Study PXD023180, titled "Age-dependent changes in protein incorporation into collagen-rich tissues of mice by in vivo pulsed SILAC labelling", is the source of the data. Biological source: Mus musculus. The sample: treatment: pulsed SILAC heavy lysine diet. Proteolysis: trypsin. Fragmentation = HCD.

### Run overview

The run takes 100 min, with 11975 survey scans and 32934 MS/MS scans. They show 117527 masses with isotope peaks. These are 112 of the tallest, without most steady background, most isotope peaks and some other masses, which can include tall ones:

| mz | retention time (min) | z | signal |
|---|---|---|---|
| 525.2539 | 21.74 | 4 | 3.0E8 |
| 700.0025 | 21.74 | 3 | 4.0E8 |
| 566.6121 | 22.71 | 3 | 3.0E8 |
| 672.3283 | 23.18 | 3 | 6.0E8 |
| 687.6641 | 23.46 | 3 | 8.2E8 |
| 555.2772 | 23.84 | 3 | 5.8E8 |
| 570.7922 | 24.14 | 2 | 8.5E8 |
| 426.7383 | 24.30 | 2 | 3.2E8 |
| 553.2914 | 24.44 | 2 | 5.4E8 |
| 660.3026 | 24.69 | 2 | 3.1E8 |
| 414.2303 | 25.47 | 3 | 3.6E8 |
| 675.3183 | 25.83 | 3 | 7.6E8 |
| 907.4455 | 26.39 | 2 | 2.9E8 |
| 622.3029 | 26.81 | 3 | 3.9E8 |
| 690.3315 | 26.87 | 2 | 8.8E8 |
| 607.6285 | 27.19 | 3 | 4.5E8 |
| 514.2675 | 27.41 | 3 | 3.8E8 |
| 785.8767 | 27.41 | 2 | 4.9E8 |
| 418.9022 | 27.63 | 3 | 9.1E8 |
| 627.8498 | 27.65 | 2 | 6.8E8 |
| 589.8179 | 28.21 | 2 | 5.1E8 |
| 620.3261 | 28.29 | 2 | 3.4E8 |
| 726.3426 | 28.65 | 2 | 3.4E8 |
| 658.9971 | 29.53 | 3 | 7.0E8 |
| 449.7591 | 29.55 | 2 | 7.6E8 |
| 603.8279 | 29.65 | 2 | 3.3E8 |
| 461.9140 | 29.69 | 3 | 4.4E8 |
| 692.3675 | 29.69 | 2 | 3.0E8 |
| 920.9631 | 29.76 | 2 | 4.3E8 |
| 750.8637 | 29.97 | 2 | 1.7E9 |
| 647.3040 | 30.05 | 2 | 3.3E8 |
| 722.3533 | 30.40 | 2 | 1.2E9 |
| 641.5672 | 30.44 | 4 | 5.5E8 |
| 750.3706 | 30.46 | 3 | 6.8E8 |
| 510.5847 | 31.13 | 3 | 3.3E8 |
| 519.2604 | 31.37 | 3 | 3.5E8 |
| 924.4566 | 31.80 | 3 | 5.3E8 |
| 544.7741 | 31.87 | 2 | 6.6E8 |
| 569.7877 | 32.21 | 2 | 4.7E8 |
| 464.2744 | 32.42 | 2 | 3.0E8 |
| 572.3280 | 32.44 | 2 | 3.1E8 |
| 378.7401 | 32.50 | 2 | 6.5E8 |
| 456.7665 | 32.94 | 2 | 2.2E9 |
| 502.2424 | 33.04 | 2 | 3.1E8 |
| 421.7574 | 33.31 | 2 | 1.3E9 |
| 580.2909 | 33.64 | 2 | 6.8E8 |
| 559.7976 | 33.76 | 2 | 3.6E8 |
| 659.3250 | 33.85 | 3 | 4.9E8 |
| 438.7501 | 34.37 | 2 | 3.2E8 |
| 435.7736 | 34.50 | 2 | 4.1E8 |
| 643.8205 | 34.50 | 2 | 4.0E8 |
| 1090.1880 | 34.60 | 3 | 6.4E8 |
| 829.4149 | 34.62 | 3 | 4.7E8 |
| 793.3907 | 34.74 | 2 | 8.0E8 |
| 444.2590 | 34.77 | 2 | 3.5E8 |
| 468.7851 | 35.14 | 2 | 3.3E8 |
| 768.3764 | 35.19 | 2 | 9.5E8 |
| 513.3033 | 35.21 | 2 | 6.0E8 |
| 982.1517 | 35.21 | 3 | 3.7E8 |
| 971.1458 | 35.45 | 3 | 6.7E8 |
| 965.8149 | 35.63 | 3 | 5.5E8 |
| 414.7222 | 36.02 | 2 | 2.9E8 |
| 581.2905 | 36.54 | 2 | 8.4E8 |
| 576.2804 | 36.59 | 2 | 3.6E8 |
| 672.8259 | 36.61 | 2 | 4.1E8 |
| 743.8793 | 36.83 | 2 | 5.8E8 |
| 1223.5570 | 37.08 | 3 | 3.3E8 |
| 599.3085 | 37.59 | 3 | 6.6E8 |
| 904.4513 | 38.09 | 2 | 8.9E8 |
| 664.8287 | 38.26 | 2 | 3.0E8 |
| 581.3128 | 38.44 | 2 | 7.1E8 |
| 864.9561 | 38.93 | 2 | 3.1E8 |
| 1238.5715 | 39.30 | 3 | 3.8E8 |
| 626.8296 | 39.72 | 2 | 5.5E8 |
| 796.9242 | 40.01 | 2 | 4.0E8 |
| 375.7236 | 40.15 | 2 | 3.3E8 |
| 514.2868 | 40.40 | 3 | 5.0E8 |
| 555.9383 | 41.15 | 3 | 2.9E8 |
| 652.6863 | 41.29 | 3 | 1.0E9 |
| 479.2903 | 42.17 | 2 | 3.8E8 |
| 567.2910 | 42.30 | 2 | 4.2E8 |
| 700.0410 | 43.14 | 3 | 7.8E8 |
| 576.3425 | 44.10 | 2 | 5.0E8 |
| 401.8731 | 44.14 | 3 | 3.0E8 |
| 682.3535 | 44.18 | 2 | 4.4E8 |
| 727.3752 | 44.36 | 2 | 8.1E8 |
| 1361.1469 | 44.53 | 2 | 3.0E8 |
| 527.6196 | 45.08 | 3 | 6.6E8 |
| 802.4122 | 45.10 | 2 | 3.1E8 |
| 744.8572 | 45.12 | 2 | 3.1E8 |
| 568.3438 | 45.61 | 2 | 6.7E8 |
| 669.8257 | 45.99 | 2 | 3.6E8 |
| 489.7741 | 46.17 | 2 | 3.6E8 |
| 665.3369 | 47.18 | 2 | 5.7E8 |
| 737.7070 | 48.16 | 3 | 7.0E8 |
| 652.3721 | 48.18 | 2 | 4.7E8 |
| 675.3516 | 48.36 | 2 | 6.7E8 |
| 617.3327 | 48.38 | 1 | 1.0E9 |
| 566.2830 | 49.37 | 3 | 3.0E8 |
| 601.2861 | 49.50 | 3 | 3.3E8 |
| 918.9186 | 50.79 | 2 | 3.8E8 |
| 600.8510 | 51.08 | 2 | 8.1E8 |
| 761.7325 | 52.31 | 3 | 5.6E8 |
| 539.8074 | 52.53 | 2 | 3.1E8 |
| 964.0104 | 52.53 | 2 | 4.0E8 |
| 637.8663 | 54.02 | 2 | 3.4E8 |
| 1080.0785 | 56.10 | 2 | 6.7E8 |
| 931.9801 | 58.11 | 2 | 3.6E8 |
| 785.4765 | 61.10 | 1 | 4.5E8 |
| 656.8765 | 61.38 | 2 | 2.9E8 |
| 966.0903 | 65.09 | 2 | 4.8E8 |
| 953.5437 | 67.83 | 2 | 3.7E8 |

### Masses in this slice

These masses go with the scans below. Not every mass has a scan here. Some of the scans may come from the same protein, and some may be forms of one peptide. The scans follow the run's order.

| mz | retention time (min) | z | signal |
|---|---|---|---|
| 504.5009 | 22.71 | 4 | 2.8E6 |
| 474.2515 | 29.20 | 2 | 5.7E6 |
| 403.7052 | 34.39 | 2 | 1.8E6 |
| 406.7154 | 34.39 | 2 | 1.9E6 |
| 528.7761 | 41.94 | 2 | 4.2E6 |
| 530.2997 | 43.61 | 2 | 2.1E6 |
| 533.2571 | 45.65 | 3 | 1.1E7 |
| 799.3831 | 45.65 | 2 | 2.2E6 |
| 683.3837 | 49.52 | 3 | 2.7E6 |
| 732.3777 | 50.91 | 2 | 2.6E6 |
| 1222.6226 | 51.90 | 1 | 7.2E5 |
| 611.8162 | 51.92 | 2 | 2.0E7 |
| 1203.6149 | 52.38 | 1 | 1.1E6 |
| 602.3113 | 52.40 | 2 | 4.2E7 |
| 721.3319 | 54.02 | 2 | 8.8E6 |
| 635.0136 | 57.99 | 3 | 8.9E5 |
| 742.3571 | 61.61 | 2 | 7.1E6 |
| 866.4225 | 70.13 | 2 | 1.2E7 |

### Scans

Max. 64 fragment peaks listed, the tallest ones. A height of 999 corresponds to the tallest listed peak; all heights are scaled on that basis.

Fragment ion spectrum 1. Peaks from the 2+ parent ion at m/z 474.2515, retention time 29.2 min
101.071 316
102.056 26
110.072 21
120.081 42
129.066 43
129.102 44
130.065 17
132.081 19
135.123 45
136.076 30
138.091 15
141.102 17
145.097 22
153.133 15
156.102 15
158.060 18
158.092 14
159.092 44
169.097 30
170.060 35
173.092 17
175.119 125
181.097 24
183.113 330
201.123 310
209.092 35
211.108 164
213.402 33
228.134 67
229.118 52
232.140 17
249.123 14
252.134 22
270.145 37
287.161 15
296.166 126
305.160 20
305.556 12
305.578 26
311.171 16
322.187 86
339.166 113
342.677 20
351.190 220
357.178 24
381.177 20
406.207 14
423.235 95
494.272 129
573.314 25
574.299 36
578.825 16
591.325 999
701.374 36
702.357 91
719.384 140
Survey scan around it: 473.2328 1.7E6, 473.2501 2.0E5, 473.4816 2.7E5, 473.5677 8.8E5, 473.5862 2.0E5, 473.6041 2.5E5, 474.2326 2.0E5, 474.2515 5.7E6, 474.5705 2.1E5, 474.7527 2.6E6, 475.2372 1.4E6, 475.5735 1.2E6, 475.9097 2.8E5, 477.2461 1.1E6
Top hit: EVQPATFR
Confidence: 99%
Lower-ranked matches: none found
From: Biglycan (Bgn, P28653)
Annotation:
101.071 316 immonium Q
102.056 26 a1
110.072 21 ?
120.081 42 immonium F
129.066 43 ?
129.102 44 ?
130.065 17 ?
132.081 19 ?
135.123 45 ?
136.076 30 ?
138.091 15 ?
141.102 17 int PA-CO
145.097 22 int AT-CO
153.133 15 ?
156.102 15 ?
158.060 18 ?
158.092 14 y1-NH3
159.092 44 ?
169.097 30 int PA
170.060 35 ?
173.092 17 int AT
175.119 125 y1
181.097 24 ?
183.113 330 ?
201.123 310 a2
209.092 35 ?
211.108 164 b2-H2O
213.402 33 ?
228.134 67 int VQ
229.118 52 b2
232.140 17 ?
249.123 14 int TF
252.134 22 int PAT-H2O
270.145 37 int PAT
287.161 15 y5-H2O++
296.166 126 y5++
305.160 20 y2-NH3
305.556 12 ?
305.578 26 ?
311.171 16 ?
322.187 86 y2
339.166 113 b3-H2O
342.677 20 ?
351.190 220 y6-H2O++
357.178 24 b3
381.177 20 ?
406.207 14 y3-NH3
423.235 95 y3
494.272 129 y4
573.314 25 y5-H2O
574.299 36 y5-NH3
578.825 16 ?
591.325 999 y5
701.374 36 y6-H2O
702.357 91 y6-NH3
719.384 140 y6

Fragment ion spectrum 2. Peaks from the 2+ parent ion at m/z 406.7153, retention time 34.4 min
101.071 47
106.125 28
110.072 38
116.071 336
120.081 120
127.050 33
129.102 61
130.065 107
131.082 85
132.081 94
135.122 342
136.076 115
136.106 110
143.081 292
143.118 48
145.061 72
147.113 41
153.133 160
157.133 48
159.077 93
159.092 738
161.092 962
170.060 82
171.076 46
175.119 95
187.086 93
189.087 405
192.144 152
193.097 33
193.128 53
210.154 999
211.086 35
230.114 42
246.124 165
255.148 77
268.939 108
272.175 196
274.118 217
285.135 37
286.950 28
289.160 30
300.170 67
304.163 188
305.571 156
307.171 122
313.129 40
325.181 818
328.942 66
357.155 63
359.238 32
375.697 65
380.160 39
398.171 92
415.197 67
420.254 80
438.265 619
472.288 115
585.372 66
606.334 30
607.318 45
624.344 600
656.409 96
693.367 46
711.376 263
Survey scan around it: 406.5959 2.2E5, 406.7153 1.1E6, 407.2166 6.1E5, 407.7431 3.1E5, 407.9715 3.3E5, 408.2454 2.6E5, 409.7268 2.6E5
Top hit: TSWLDGK(+6)
Confidence: 99%
Lower-ranked matches: none found
From: Peptidyl-prolyl cis-trans isomerase B (Ppib, P24369)
Annotation:
101.071 47 ?
106.125 28 ?
110.072 38 ?
116.071 336 ?
120.081 120 ?
127.050 33 ?
129.102 61 ?
130.065 107 ?
131.082 85 ?
132.081 94 ?
135.122 342 y1-H2O
136.076 115 ?
136.106 110 y1-NH3
143.081 292 ?
143.118 48 ?
145.061 72 ?
147.113 41 ?
153.133 160 y1
157.133 48 ?
159.077 93 ?
159.092 738 immonium W
161.092 962 a2
170.060 82 ?
171.076 46 b2-H2O
175.119 95 ?
187.086 93 ?
189.087 405 b2
192.144 152 y2-H2O
193.097 33 ?
193.128 53 y2-NH3
210.154 999 y2
211.086 35 ?
230.114 42 ?
246.124 165 int SW-CO
255.148 77 ?
268.939 108 ?
272.175 196 int WL-CO
274.118 217 int SW
285.135 37 ?
286.950 28 ?
289.160 30 ?
300.170 67 int WL
304.163 188 y5-NH3++
305.571 156 ?
307.171 122 y3-H2O
313.129 40 ?
325.181 818 y3
328.942 66 ?
357.155 63 b3-H2O
359.238 32 ?
375.697 65 ?
380.160 39 ?
398.171 92 ?
415.197 67 int WLD
420.254 80 y4-H2O
438.265 619 y4
472.288 115 ?
585.372 66 ?
606.334 30 y5-H2O
607.318 45 y5-NH3
624.344 600 y5
656.409 96 ?
693.367 46 y6-H2O
711.376 263 y6

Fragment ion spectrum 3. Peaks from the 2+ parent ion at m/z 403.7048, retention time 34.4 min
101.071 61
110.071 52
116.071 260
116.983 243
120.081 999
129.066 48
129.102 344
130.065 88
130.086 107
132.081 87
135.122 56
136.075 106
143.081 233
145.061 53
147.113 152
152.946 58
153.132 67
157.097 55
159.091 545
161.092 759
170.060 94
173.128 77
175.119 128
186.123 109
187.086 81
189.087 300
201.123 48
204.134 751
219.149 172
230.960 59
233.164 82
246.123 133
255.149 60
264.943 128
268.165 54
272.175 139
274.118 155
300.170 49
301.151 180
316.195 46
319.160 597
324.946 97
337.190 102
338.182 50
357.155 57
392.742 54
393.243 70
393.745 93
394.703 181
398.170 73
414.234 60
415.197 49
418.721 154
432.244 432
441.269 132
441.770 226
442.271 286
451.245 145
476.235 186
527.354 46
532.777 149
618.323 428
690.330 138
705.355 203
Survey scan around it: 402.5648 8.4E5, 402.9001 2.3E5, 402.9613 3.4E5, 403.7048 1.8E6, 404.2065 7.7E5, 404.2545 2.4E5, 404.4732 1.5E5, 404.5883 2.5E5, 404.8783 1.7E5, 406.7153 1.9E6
Relative to scan 2, this peptide measures about 6.02 Da lighter. Recurring here: scan 2's b2. Shifted by that mass: scan 2's y1 to 147.113, y2 to 204.134, y3 to 319.160, y4 to 432.244, y5 to 618.323.
Top hit: TSWLDGK
Confidence: 99%
Lower-ranked matches: none found
From: Peptidyl-prolyl cis-trans isomerase B (Ppib, P24369)
Annotation:
101.071 61 ?
110.071 52 ?
116.071 260 ?
116.983 243 ?
120.081 999 ?
129.066 48 ?
129.102 344 y1-H2O
130.065 88 ?
130.086 107 y1-NH3
132.081 87 ?
135.122 56 ?
136.075 106 ?
143.081 233 ?
145.061 53 ?
147.113 152 y1
152.946 58 ?
153.132 67 ?
157.097 55 ?
159.091 545 immonium W
161.092 759 a2
170.060 94 ?
173.128 77 ?
175.119 128 ?
186.123 109 y2-H2O
187.086 81 ?
189.087 300 b2
201.123 48 ?
204.134 751 y2
219.149 172 ?
230.960 59 ?
233.164 82 ?
246.123 133 int SW-CO
255.149 60 ?
264.943 128 ?
268.165 54 ?
272.175 139 int WL-CO
274.118 155 int SW
300.170 49 int WL
301.151 180 y3-H2O
316.195 46 ?
319.160 597 y3
324.946 97 ?
337.190 102 ?
338.182 50 ?
357.155 57 b3-H2O
392.742 54 ?
393.243 70 ?
393.745 93 ?
394.703 181 parent-H2O++
398.170 73 ?
414.234 60 y4-H2O
415.197 49 int WLD
418.721 154 ?
432.244 432 y4
441.269 132 ?
441.770 226 ?
442.271 286 ?
451.245 145 ?
476.235 186 ?
527.354 46 ?
532.777 149 ?
618.323 428 y5
690.330 138 ?
705.355 203 y6

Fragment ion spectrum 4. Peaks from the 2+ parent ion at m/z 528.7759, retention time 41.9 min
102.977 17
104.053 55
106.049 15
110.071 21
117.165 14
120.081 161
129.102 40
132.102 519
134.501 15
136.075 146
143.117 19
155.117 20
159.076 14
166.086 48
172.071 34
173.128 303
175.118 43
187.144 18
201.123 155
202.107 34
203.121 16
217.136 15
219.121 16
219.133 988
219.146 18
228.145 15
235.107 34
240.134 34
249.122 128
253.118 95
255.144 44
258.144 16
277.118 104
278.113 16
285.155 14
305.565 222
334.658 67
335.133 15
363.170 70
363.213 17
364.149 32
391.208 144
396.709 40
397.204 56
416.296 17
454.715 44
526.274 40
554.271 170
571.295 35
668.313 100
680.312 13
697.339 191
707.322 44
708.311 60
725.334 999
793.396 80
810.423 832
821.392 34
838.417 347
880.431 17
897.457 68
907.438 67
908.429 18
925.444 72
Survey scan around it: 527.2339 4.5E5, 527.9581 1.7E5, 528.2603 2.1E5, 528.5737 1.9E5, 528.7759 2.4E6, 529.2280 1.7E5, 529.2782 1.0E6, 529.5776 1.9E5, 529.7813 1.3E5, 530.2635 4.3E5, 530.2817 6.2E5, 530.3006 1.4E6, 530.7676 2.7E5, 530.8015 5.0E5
Top hit: RAYYNGISL
Confidence: 99%
Lower-ranked matches: none found
From: Biglycan (Bgn, P28653)
Annotation:
102.977 17 ?
104.053 55 ?
106.049 15 ?
110.071 21 ?
117.165 14 ?
120.081 161 ?
129.102 40 ?
132.102 519 y1
134.501 15 ?
136.075 146 immonium Y
143.117 19 ?
155.117 20 ?
159.076 14 ?
166.086 48 ?
172.071 34 int NG
173.128 303 ?
175.118 43 ?
187.144 18 ?
201.123 155 y2-H2O
202.107 34 ?
203.121 16 ?
217.136 15 ?
219.121 16 ?
219.133 988 y2
219.146 18 ?
228.145 15 b2
235.107 34 int AY
240.134 34 int GIS-H2O
249.122 128 ?
253.118 95 ?
255.144 44 ?
258.144 16 int GIS
277.118 104 ?
278.113 16 int YN
285.155 14 int NGI
305.565 222 ?
334.658 67 b5++
335.133 15 int YNG
363.170 70 b6++
363.213 17 a3
364.149 32 ?
391.208 144 b3
396.709 40 ?
397.204 56 ?
416.296 17 ?
454.715 44 b8-NH3++
526.274 40 a4
554.271 170 b4
571.295 35 ?
668.313 100 b5
680.312 13 ?
697.339 191 a6
707.322 44 b6-H2O
708.311 60 b6-NH3
725.334 999 b6
793.396 80 ?
810.423 832 a7
821.392 34 b7-NH3
838.417 347 b7
880.431 17 ?
897.457 68 a8
907.438 67 b8-H2O
908.429 18 b8-NH3
925.444 72 b8

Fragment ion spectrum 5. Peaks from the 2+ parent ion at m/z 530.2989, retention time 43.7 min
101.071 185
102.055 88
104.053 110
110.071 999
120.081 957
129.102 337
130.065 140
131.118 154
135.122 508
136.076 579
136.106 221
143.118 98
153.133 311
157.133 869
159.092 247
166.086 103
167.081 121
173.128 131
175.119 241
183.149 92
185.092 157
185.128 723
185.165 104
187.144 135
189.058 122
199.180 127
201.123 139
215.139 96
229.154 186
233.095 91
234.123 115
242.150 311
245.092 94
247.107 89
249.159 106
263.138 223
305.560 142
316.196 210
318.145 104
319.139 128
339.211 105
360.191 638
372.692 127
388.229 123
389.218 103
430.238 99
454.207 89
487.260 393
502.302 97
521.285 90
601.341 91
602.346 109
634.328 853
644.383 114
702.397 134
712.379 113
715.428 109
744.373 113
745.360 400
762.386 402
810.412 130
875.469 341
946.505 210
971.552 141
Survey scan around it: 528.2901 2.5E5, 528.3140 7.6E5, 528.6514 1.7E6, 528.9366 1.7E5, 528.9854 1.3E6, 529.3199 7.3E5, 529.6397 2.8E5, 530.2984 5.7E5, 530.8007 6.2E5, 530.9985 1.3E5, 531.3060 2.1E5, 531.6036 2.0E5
Top hit: LAIQFGNYK(+6)
Confidence: 99%
Lower-ranked matches: none found
From: Biglycan (Bgn, P28653)
Annotation:
101.071 185 immonium Q
102.055 88 ?
104.053 110 ?
110.071 999 ?
120.081 957 immonium F
129.102 337 ?
130.065 140 ?
131.118 154 ?
135.122 508 y1-H2O
136.076 579 immonium Y
136.106 221 y1-NH3
143.118 98 ?
153.133 311 y1
157.133 869 a2
159.092 247 ?
166.086 103 ?
167.081 121 ?
173.128 131 ?
175.119 241 ?
183.149 92 ?
185.092 157 ?
185.128 723 b2
185.165 104 ?
187.144 135 ?
189.058 122 ?
199.180 127 ?
201.123 139 ?
215.139 96 ?
229.154 186 ?
233.095 91 ?
234.123 115 ?
242.150 311 int IQ
245.092 94 ?
247.107 89 ?
249.159 106 ?
263.138 223 ?
305.560 142 ?
316.196 210 y2
318.145 104 ?
319.139 128 int FGN
339.211 105 ?
360.191 638 ?
372.692 127 ?
388.229 123 ?
389.218 103 int IQF
430.238 99 y3
454.207 89 ?
487.260 393 y4
502.302 97 ?
521.285 90 ?
601.341 91 ?
602.346 109 ?
634.328 853 y5
644.383 114 ?
702.397 134 ?
712.379 113 ?
715.428 109 ?
744.373 113 ?
745.360 400 y6-NH3
762.386 402 y6
810.412 130 ?
875.469 341 y7
946.505 210 y8
971.552 141 ?

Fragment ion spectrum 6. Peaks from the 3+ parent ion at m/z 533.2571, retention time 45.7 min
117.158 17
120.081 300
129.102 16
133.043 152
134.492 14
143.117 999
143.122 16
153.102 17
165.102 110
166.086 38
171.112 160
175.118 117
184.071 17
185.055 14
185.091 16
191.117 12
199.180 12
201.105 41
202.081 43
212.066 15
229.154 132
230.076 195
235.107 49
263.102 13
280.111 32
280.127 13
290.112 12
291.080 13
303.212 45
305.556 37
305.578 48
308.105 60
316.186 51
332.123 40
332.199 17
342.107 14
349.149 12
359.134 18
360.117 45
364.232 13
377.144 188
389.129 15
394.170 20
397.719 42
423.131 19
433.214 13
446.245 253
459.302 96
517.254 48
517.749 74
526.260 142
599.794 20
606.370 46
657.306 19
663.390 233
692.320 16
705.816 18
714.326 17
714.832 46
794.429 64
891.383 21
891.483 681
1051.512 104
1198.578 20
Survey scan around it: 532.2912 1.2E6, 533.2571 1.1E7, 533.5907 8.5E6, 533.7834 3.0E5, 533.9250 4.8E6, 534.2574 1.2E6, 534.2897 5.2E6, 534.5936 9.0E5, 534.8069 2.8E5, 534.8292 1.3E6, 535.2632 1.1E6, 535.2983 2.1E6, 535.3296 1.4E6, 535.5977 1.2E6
Top hit: GINDFC(cam)PMGFGVKR
Confidence: 99%
Lower-ranked matches: none found
From: Biglycan (Bgn, P28653)
Annotation:
117.158 17 ?
120.081 300 immonium F
129.102 16 ?
133.043 152 immonium C(cam)
134.492 14 ?
143.117 999 a2
143.122 16 ?
153.102 17 b2-H2O
165.102 110 ?
166.086 38 ?
171.112 160 b2
175.118 117 y1
184.071 17 ?
185.055 14 ?
185.091 16 ?
191.117 12 ?
199.180 12 ?
201.105 41 ?
202.081 43 int ND-CO
212.066 15 ?
229.154 132 ?
230.076 195 int ND
235.107 49 int DF-CO
263.102 13 int DF
280.111 32 int FC(cam)-CO
280.127 13 ?
290.112 12 ?
291.080 13 ?
303.212 45 y2
305.556 37 ?
305.578 48 ?
308.105 60 int FC(cam)
316.186 51 ?
332.123 40 ?
332.199 17 y6++
342.107 14 ?
349.149 12 ?
359.134 18 ?
360.117 45 ?
364.232 13 ?
377.144 188 int NDF
389.129 15 int C(cam)PM
394.170 20 ?
397.719 42 y7++
423.131 19 int DFC(cam)
433.214 13 ?
446.245 253 y8++
459.302 96 y4
517.254 48 ?
517.749 74 y9-NH3++
526.260 142 y9++
599.794 20 y10++
606.370 46 y5
657.306 19 y11++
663.390 233 y6
692.320 16 ?
705.816 18 y12-NH3++
714.326 17 y12++
714.832 46 ?
794.429 64 y7
891.383 21 ?
891.483 681 y8
1051.512 104 y9
1198.578 20 y10

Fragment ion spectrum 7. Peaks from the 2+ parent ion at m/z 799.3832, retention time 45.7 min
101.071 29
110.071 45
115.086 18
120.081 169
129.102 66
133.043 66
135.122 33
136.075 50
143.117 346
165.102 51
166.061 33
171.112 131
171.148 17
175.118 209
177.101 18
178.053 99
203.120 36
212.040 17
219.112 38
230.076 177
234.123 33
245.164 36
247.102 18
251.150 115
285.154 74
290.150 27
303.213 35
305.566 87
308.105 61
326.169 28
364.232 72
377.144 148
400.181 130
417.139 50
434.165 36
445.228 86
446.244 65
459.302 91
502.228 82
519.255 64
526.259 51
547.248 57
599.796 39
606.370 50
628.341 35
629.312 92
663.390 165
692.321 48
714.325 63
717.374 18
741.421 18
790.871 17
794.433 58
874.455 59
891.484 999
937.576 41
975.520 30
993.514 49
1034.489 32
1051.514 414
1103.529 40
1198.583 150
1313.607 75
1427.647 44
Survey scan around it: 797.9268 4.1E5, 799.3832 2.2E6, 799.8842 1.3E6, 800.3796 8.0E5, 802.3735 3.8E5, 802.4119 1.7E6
The same neutral mass as scan 6, in a different charge state and at about the same time. The peaks in common include scan 6's y7, y8, y8++, y9, y9++, y10, y10++ and y12++.
Top hit: GINDFC(cam)PMGFGVKR
Confidence: 99%
Lower-ranked matches: none found
From: Biglycan (Bgn, P28653)
Annotation:
101.071 29 ?
110.071 45 ?
115.086 18 ?
120.081 169 immonium F
129.102 66 ?
133.043 66 immonium C(cam)
135.122 33 ?
136.075 50 ?
143.117 346 a2
165.102 51 ?
166.061 33 ?
171.112 131 b2
171.148 17 ?
175.118 209 y1
177.101 18 ?
178.053 99 ?
203.120 36 ?
212.040 17 ?
219.112 38 ?
230.076 177 int ND
234.123 33 ?
245.164 36 ?
247.102 18 ?
251.150 115 ?
285.154 74 b3
290.150 27 ?
303.213 35 y2
305.566 87 ?
308.105 61 int FC(cam)
326.169 28 ?
364.232 72 ?
377.144 148 int NDF
400.181 130 b4
417.139 50 ?
434.165 36 ?
445.228 86 ?
446.244 65 y8++
459.302 91 y4
502.228 82 ?
519.255 64 a5
526.259 51 y9++
547.248 57 b5
599.796 39 y10++
606.370 50 y5
628.341 35 ?
629.312 92 ?
663.390 165 y6
692.321 48 ?
714.325 63 y12++
717.374 18 ?
741.421 18 ?
790.871 17 parent-NH3++
794.433 58 y7
874.455 59 y8-NH3
891.484 999 y8
937.576 41 ?
975.520 30 ?
993.514 49 ?
1034.489 32 y9-NH3
1051.514 414 y9
1103.529 40 ?
1198.583 150 y10
1313.607 75 y11
1427.647 44 y12

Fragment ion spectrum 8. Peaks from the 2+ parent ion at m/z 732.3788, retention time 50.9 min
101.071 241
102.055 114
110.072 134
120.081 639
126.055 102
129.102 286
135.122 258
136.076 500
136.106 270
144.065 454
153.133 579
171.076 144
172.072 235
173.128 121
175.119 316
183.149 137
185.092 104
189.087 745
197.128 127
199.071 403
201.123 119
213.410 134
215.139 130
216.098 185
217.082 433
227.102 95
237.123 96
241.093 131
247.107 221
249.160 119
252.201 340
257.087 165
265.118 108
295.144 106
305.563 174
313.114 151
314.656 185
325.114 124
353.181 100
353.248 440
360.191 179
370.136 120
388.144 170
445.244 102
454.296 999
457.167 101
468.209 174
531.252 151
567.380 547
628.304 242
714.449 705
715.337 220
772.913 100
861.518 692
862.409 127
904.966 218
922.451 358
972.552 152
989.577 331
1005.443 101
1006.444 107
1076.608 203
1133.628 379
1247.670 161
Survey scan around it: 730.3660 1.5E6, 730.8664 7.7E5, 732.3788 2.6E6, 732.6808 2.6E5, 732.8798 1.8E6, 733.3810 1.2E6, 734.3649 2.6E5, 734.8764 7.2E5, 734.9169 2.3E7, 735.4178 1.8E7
Top hit: DTNGSQFFITTVK(+6)
Confidence: 99%
Lower-ranked matches: none found
From: Peptidyl-prolyl cis-trans isomerase B (Ppib, P24369)
Annotation:
101.071 241 immonium Q
102.055 114 ?
110.072 134 ?
120.081 639 immonium F
126.055 102 ?
129.102 286 ?
135.122 258 y1-H2O
136.076 500 ?
136.106 270 y1-NH3
144.065 454 ?
153.133 579 y1
171.076 144 ?
172.072 235 int NG
173.128 121 int TV-CO
175.119 316 ?
183.149 137 ?
185.092 104 ?
189.087 745 a2
197.128 127 int IT-H2O
199.071 403 b2-H2O
201.123 119 int TV
213.410 134 ?
215.139 130 int IT
216.098 185 int TN
217.082 433 b2
227.102 95 ?
237.123 96 ?
241.093 131 ?
247.107 221 ?
249.160 119 ?
252.201 340 y2
257.087 165 ?
265.118 108 ?
295.144 106 int FF
305.563 174 ?
313.114 151 b3-H2O
314.656 185 ?
325.114 124 ?
353.181 100 ?
353.248 440 y3
360.191 179 ?
370.136 120 b4-H2O
388.144 170 b4
445.244 102 ?
454.296 999 y4
457.167 101 b5-H2O
468.209 174 ?
531.252 151 ?
567.380 547 y5
628.304 242 ?
714.449 705 y6
715.337 220 ?
772.913 100 ?
861.518 692 y7
862.409 127 ?
904.966 218 ?
922.451 358 ?
972.552 152 y8-NH3
989.577 331 y8
1005.443 101 ?
1006.444 107 ?
1076.608 203 y9
1133.628 379 y10
1247.670 161 y11

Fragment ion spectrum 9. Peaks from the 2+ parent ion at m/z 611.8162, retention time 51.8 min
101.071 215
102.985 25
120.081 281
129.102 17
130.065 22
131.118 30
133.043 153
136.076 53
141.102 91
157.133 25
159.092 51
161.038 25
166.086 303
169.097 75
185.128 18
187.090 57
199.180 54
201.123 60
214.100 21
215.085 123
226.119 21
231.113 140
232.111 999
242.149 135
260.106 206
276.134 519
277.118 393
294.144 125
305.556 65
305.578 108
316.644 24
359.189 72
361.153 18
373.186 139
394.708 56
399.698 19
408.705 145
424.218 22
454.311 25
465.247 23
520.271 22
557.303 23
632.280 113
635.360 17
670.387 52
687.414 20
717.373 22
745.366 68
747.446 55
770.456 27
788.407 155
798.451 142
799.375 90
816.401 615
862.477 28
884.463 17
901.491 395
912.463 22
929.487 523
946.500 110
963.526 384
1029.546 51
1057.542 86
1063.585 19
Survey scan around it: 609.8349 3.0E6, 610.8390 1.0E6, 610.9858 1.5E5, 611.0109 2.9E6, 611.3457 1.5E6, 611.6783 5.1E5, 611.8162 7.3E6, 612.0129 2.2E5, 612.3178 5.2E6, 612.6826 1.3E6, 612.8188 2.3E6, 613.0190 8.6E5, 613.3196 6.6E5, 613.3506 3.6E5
Top hit: C(cam)VTDRLAIQF
Confidence: 99%
Lower-ranked matches: none found
From: Biglycan (Bgn, P28653)
Annotation:
101.071 215 immonium Q
102.985 25 ?
120.081 281 immonium F
129.102 17 ?
130.065 22 ?
131.118 30 ?
133.043 153 a1
136.076 53 ?
141.102 91 ?
157.133 25 int LA-CO
159.092 51 ?
161.038 25 ?
166.086 303 y1
169.097 75 ?
185.128 18 int LA
187.090 57 ?
199.180 54 ?
201.123 60 int VT
214.100 21 ?
215.085 123 ?
226.119 21 ?
231.113 140 ?
232.111 999 a2
242.149 135 int IQ
260.106 206 b2
276.134 519 y2-H2O
277.118 393 y2-NH3
294.144 125 y2
305.556 65 ?
305.578 108 ?
316.644 24 b5++
359.189 72 ?
361.153 18 b3
373.186 139 b6++
394.708 56 ?
399.698 19 b7-H2O++
408.705 145 b7++
424.218 22 ?
454.311 25 int RLAI
465.247 23 b8++
520.271 22 b9-H2O++
557.303 23 ?
632.280 113 b5
635.360 17 ?
670.387 52 ?
687.414 20 ?
717.373 22 a6
745.366 68 b6
747.446 55 y6
770.456 27 ?
788.407 155 a7
798.451 142 ?
799.375 90 b7-NH3
816.401 615 b7
862.477 28 y7
884.463 17 ?
901.491 395 a8
912.463 22 b8-NH3
929.487 523 b8
946.500 110 y8-NH3
963.526 384 y8
1029.546 51 a9
1057.542 86 b9
1063.585 19 ?

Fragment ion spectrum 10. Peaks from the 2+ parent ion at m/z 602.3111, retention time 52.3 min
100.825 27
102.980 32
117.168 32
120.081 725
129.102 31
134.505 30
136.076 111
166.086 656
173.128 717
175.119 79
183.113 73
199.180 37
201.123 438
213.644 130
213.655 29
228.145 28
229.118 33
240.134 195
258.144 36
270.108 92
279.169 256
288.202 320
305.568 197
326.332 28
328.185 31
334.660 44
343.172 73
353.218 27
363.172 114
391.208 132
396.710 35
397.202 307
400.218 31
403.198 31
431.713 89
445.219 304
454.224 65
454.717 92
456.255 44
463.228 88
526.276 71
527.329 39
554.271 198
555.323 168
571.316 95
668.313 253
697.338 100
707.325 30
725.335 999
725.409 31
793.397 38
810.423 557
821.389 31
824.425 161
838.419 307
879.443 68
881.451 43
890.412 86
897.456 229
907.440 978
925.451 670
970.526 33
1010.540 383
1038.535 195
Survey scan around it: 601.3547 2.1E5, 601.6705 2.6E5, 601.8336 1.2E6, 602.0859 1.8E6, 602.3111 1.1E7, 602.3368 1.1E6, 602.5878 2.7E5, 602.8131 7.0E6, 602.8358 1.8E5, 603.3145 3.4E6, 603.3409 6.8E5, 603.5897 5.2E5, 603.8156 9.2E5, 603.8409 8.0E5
Compared with scan 4, the neutral mass is about 147.07 Da heavier. Shared peaks include that scan's b3, b4, b5, b5++, b6, b6++, b7 and b8. Moved by the same mass: that scan's y1 to 279.169 (y2 here).
Top hit: RAYYNGISLF
Confidence: 99%
Lower-ranked matches: none found
From: Biglycan (Bgn, P28653)
Annotation:
100.825 27 ?
102.980 32 ?
117.168 32 ?
120.081 725 immonium F
129.102 31 ?
134.505 30 ?
136.076 111 immonium Y
166.086 656 y1
173.128 717 int IS-CO
175.119 79 ?
183.113 73 int IS-H2O
199.180 37 ?
201.123 438 int IS
213.644 130 ?
213.655 29 ?
228.145 28 b2
229.118 33 ?
240.134 195 int GIS-H2O
258.144 36 int GIS
270.108 92 ?
279.169 256 y2
288.202 320 ?
305.568 197 ?
326.332 28 ?
328.185 31 ?
334.660 44 b5++
343.172 73 ?
353.218 27 ?
363.172 114 b6++
391.208 132 b3
396.710 35 ?
397.202 307 ?
400.218 31 ?
403.198 31 ?
431.713 89 ?
445.219 304 ?
454.224 65 b8-H2O++
454.717 92 b8-NH3++
456.255 44 ?
463.228 88 b8++
526.276 71 a4
527.329 39 ?
554.271 198 b4
555.323 168 ?
571.316 95 ?
668.313 253 b5
697.338 100 a6
707.325 30 b6-H2O
725.335 999 b6
725.409 31 ?
793.397 38 ?
810.423 557 a7
821.389 31 b7-NH3
824.425 161 ?
838.419 307 b7
879.443 68 ?
881.451 43 ?
890.412 86 ?
897.456 229 a8
907.440 978 b8-H2O
925.451 670 b8
970.526 33 ?
1010.540 383 a9
1038.535 195 b9

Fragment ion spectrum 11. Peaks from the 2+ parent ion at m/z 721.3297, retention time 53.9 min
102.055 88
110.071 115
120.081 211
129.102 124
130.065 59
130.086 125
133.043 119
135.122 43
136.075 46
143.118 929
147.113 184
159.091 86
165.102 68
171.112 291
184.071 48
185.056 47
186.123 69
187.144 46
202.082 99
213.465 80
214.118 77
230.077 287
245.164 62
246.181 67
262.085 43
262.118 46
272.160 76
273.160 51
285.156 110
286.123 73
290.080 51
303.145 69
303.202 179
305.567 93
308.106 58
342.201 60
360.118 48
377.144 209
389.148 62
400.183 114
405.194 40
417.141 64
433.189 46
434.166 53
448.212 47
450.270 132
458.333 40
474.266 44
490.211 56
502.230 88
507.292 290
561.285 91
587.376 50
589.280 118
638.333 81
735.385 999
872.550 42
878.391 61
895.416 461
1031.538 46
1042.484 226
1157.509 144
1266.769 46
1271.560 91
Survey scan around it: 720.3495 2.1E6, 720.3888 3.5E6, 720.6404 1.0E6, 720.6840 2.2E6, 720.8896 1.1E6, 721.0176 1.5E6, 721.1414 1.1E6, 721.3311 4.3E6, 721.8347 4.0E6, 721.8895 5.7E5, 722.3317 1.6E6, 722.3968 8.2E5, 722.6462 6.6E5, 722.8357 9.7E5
Against scan 6, this peptide measures about 156.10 Da lighter. Recurring here: scan 6's b2. Shifted by that mass: that scan's y2 to 147.113 (y1 here), y4 to 303.202 (y3 here), y5 to 450.270 (y4 here), y6 to 507.292 (y5 here), y7 to 638.333 (y6 here).
Top hit: GINDFC(cam)PMGFGVK
Confidence: 90%
Lower-ranked matches: none found
From: Biglycan (Bgn, P28653)
Annotation:
102.055 88 ?
110.071 115 ?
120.081 211 immonium F
129.102 124 y1-H2O
130.065 59 ?
130.086 125 y1-NH3
133.043 119 immonium C(cam)
135.122 43 ?
136.075 46 ?
143.118 929 a2
147.113 184 y1
159.091 86 ?
165.102 68 ?
171.112 291 b2
184.071 48 ?
185.056 47 ?
186.123 69 ?
187.144 46 ?
202.082 99 int ND-CO
213.465 80 ?
214.118 77 ?
230.077 287 int ND
245.164 62 ?
246.181 67 y2
262.085 43 ?
262.118 46 int GFG
272.160 76 ?
273.160 51 ?
285.156 110 b3
286.123 73 int PMG
290.080 51 ?
303.145 69 ?
303.202 179 y3
305.567 93 ?
308.106 58 int FC(cam)
342.201 60 ?
360.118 48 ?
377.144 209 int NDF
389.148 62 ?
400.183 114 b4
405.194 40 ?
417.141 64 ?
433.189 46 int PMGF
434.166 53 ?
448.212 47 y8++
450.270 132 y4
458.333 40 ?
474.266 44 ?
490.211 56 int PMGFG
502.230 88 ?
507.292 290 y5
561.285 91 ?
587.376 50 ?
589.280 118 int PMGFGV
638.333 81 y6
735.385 999 y7
872.550 42 ?
878.391 61 y8-NH3
895.416 461 y8
1031.538 46 ?
1042.484 226 y9
1157.509 144 y10
1266.769 46 ?
1271.560 91 y11

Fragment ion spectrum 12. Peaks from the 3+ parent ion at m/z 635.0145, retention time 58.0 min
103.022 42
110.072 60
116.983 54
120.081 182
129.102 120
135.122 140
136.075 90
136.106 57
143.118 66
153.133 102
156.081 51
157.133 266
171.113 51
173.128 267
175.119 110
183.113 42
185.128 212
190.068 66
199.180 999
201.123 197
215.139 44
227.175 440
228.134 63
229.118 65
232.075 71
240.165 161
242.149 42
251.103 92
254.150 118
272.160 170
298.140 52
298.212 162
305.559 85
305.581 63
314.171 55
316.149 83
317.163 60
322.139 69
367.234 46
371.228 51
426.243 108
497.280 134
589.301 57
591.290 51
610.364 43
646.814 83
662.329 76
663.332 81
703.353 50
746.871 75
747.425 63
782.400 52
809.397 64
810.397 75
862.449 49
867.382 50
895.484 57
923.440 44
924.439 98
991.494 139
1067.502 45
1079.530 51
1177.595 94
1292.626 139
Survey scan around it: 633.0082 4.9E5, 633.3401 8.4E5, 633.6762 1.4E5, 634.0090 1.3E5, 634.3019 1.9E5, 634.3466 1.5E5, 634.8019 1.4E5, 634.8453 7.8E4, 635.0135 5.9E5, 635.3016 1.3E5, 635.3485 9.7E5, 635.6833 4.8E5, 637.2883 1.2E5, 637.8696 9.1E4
Top hit: LIALSIDSVEDHLAWSK(+6)
Confidence: 99%
Lower-ranked matches: none found
From: Peroxiredoxin-6 (Prdx6, O08709)
Annotation:
103.022 42 ?
110.072 60 immonium H
116.983 54 ?
120.081 182 ?
129.102 120 ?
135.122 140 y1-H2O
136.075 90 ?
136.106 57 y1-NH3
143.118 66 ?
153.133 102 y1
156.081 51 ?
157.133 266 int IA-CO
171.113 51 ?
173.128 267 int LS-CO
175.119 110 ?
183.113 42 int LS-H2O
185.128 212 int IA
190.068 66 ?
199.180 999 a2
201.123 197 int LS
215.139 44 ?
227.175 440 b2
228.134 63 ?
229.118 65 int ID
232.075 71 ?
240.165 161 y2
242.149 42 ?
251.103 92 ?
254.150 118 int ALS-H2O
272.160 170 int ALS
298.140 52 int SID-H2O
298.212 162 b3
305.559 85 ?
305.581 63 ?
314.171 55 ?
316.149 83 int SID
317.163 60 ?
322.139 69 ?
367.234 46 ?
371.228 51 ?
426.243 108 y3
497.280 134 y4
589.301 57 y10++
591.290 51 ?
610.364 43 y5
646.814 83 y11++
662.329 76 ?
663.332 81 ?
703.353 50 y12++
746.871 75 y13++
747.425 63 y6
782.400 52 ?
809.397 64 ?
810.397 75 ?
862.449 49 y7
867.382 50 ?
895.484 57 ?
923.440 44 ?
924.439 98 ?
991.494 139 y8
1067.502 45 ?
1079.530 51 ?
1177.595 94 y10
1292.626 139 y11

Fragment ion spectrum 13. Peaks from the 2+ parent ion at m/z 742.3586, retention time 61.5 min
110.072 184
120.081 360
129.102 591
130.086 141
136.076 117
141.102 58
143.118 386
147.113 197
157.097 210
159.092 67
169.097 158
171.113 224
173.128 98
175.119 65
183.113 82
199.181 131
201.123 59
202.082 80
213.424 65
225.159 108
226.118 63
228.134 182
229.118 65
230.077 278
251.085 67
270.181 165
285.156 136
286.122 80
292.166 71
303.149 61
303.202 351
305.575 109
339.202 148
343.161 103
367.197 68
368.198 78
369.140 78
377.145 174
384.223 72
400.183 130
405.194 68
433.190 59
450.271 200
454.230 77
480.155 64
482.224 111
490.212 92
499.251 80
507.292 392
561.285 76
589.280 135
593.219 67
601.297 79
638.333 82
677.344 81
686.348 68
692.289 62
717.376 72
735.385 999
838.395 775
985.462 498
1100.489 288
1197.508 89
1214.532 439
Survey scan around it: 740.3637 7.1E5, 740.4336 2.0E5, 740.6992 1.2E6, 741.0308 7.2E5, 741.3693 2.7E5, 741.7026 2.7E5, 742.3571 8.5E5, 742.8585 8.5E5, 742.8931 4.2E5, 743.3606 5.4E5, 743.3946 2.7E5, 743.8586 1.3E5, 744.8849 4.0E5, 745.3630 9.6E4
Against scan 11, the neutral mass is about 42.06 Da heavier. The peaks in common include that scan's y1, y3, y4, y5, y6 and y7.
Top hit: VGINDFCPMGFGVK
Confidence: 99%
Lower-ranked matches: none found
From: Biglycan (Bgn, P28653)
Annotation:
110.072 184 ?
120.081 360 immonium F
129.102 591 a2
130.086 141 y1-NH3
136.076 117 ?
141.102 58 ?
143.118 386 int GI-CO
147.113 197 y1
157.097 210 b2
159.092 67 ?
169.097 158 ?
171.113 224 int GI
173.128 98 ?
175.119 65 ?
183.113 82 ?
199.181 131 ?
201.123 59 ?
202.082 80 int ND-CO
213.424 65 ?
225.159 108 ?
226.118 63 ?
228.134 182 int IN
229.118 65 ?
230.077 278 int ND
251.085 67 int FC
270.181 165 b3
285.156 136 int GIN
286.122 80 int PMG
292.166 71 ?
303.149 61 ?
303.202 351 y3
305.575 109 ?
339.202 148 ?
343.161 103 int IND
367.197 68 b4-NH3
368.198 78 y7++
369.140 78 ?
377.145 174 int NDF
384.223 72 b4
400.183 130 int GIND
405.194 68 ?
433.190 59 int PMGF
450.271 200 y4
454.230 77 ?
480.155 64 int NDFC
482.224 111 b5-NH3
490.212 92 int PMGFG
499.251 80 b5
507.292 392 y5
561.285 76 ?
589.280 135 int PMGFGV
593.219 67 ?
601.297 79 ?
638.333 82 y6
677.344 81 ?
686.348 68 ?
692.289 62 ?
717.376 72 ?
735.385 999 y7
838.395 775 y8
985.462 498 y9
1100.489 288 y10
1197.508 89 y11-NH3
1214.532 439 y11

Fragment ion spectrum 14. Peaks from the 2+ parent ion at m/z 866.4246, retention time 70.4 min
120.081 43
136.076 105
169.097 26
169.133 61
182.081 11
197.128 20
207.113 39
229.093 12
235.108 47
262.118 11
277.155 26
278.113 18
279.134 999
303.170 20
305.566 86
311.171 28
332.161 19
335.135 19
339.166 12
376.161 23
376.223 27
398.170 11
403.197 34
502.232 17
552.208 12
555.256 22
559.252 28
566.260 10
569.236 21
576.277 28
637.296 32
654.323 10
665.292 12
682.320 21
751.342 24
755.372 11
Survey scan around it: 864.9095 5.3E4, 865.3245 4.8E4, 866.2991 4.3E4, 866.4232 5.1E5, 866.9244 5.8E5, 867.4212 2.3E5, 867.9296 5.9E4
Top hit: AYYNGISLFNNPVPY
Confidence: 85%
Lower-ranked matches: something unlisted (prob. 15%)
From: Biglycan (Bgn, P28653)
Annotation:
120.081 43 immonium F
136.076 105 immonium Y
169.097 26 ?
169.133 61 int PV-CO
182.081 11 y1
197.128 20 int PV
207.113 39 a2
229.093 12 int NN
235.108 47 b2
262.118 11 int FN
277.155 26 ?
278.113 18 int YN
279.134 999 y2
303.170 20 ?
305.566 86 ?
311.171 28 int NPV
332.161 19 ?
335.135 19 int YNG
339.166 12 ?
376.161 23 int FNN
376.223 27 ?
398.170 11 b3
403.197 34 ?
502.232 17 ?
552.208 12 b5-NH3
555.256 22 ?
559.252 28 ?
566.260 10 ?
569.236 21 b5
576.277 28 ?
637.296 32 ?
654.323 10 a6
665.292 12 b6-NH3
682.320 21 b6
751.342 24 b7-H2O
755.372 11 ?

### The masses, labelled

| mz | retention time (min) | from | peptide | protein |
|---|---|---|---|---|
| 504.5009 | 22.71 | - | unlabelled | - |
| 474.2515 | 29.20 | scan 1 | EVQPATFR | Bgn |
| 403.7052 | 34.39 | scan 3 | TSWLDGK | Ppib |
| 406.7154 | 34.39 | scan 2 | TSWLDGK(+6) | Ppib |
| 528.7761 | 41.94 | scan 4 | RAYYNGISL | Bgn |
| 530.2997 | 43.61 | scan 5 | LAIQFGNYK(+6) | Bgn |
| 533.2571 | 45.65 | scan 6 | GINDFC(cam)PMGFGVKR | Bgn |
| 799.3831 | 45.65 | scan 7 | GINDFC(cam)PMGFGVKR | Bgn |
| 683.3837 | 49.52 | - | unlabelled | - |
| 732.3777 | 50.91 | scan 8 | DTNGSQFFITTVK(+6) | Ppib |
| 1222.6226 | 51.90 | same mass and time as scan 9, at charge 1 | C(cam)VTDRLAIQF | Bgn |
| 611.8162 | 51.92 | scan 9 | C(cam)VTDRLAIQF | Bgn |
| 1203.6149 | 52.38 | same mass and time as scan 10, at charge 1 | RAYYNGISLF | Bgn |
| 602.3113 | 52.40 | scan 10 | RAYYNGISLF | Bgn |
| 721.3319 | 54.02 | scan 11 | GINDFC(cam)PMGFGVK | Bgn |
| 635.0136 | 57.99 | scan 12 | LIALSIDSVEDHLAWSK(+6) | Prdx6 |
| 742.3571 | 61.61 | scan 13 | VGINDFCPMGFGVK | Bgn |
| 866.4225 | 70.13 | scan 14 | AYYNGISLFNNPVPY | Bgn |

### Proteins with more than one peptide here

- Scans 1, 4, 5, 6, 7, 9, 10, 11, 13 and 14: 9 peptides of Biglycan (Bgn, P28653). These scans cover residues 316-345 and 347-368 of its 369 residues.
- Scans 2, 3 and 8: 2 peptides of Peptidyl-prolyl cis-trans isomerase B (Ppib, P24369). These scans cover residues 146-165 of its 216 residues.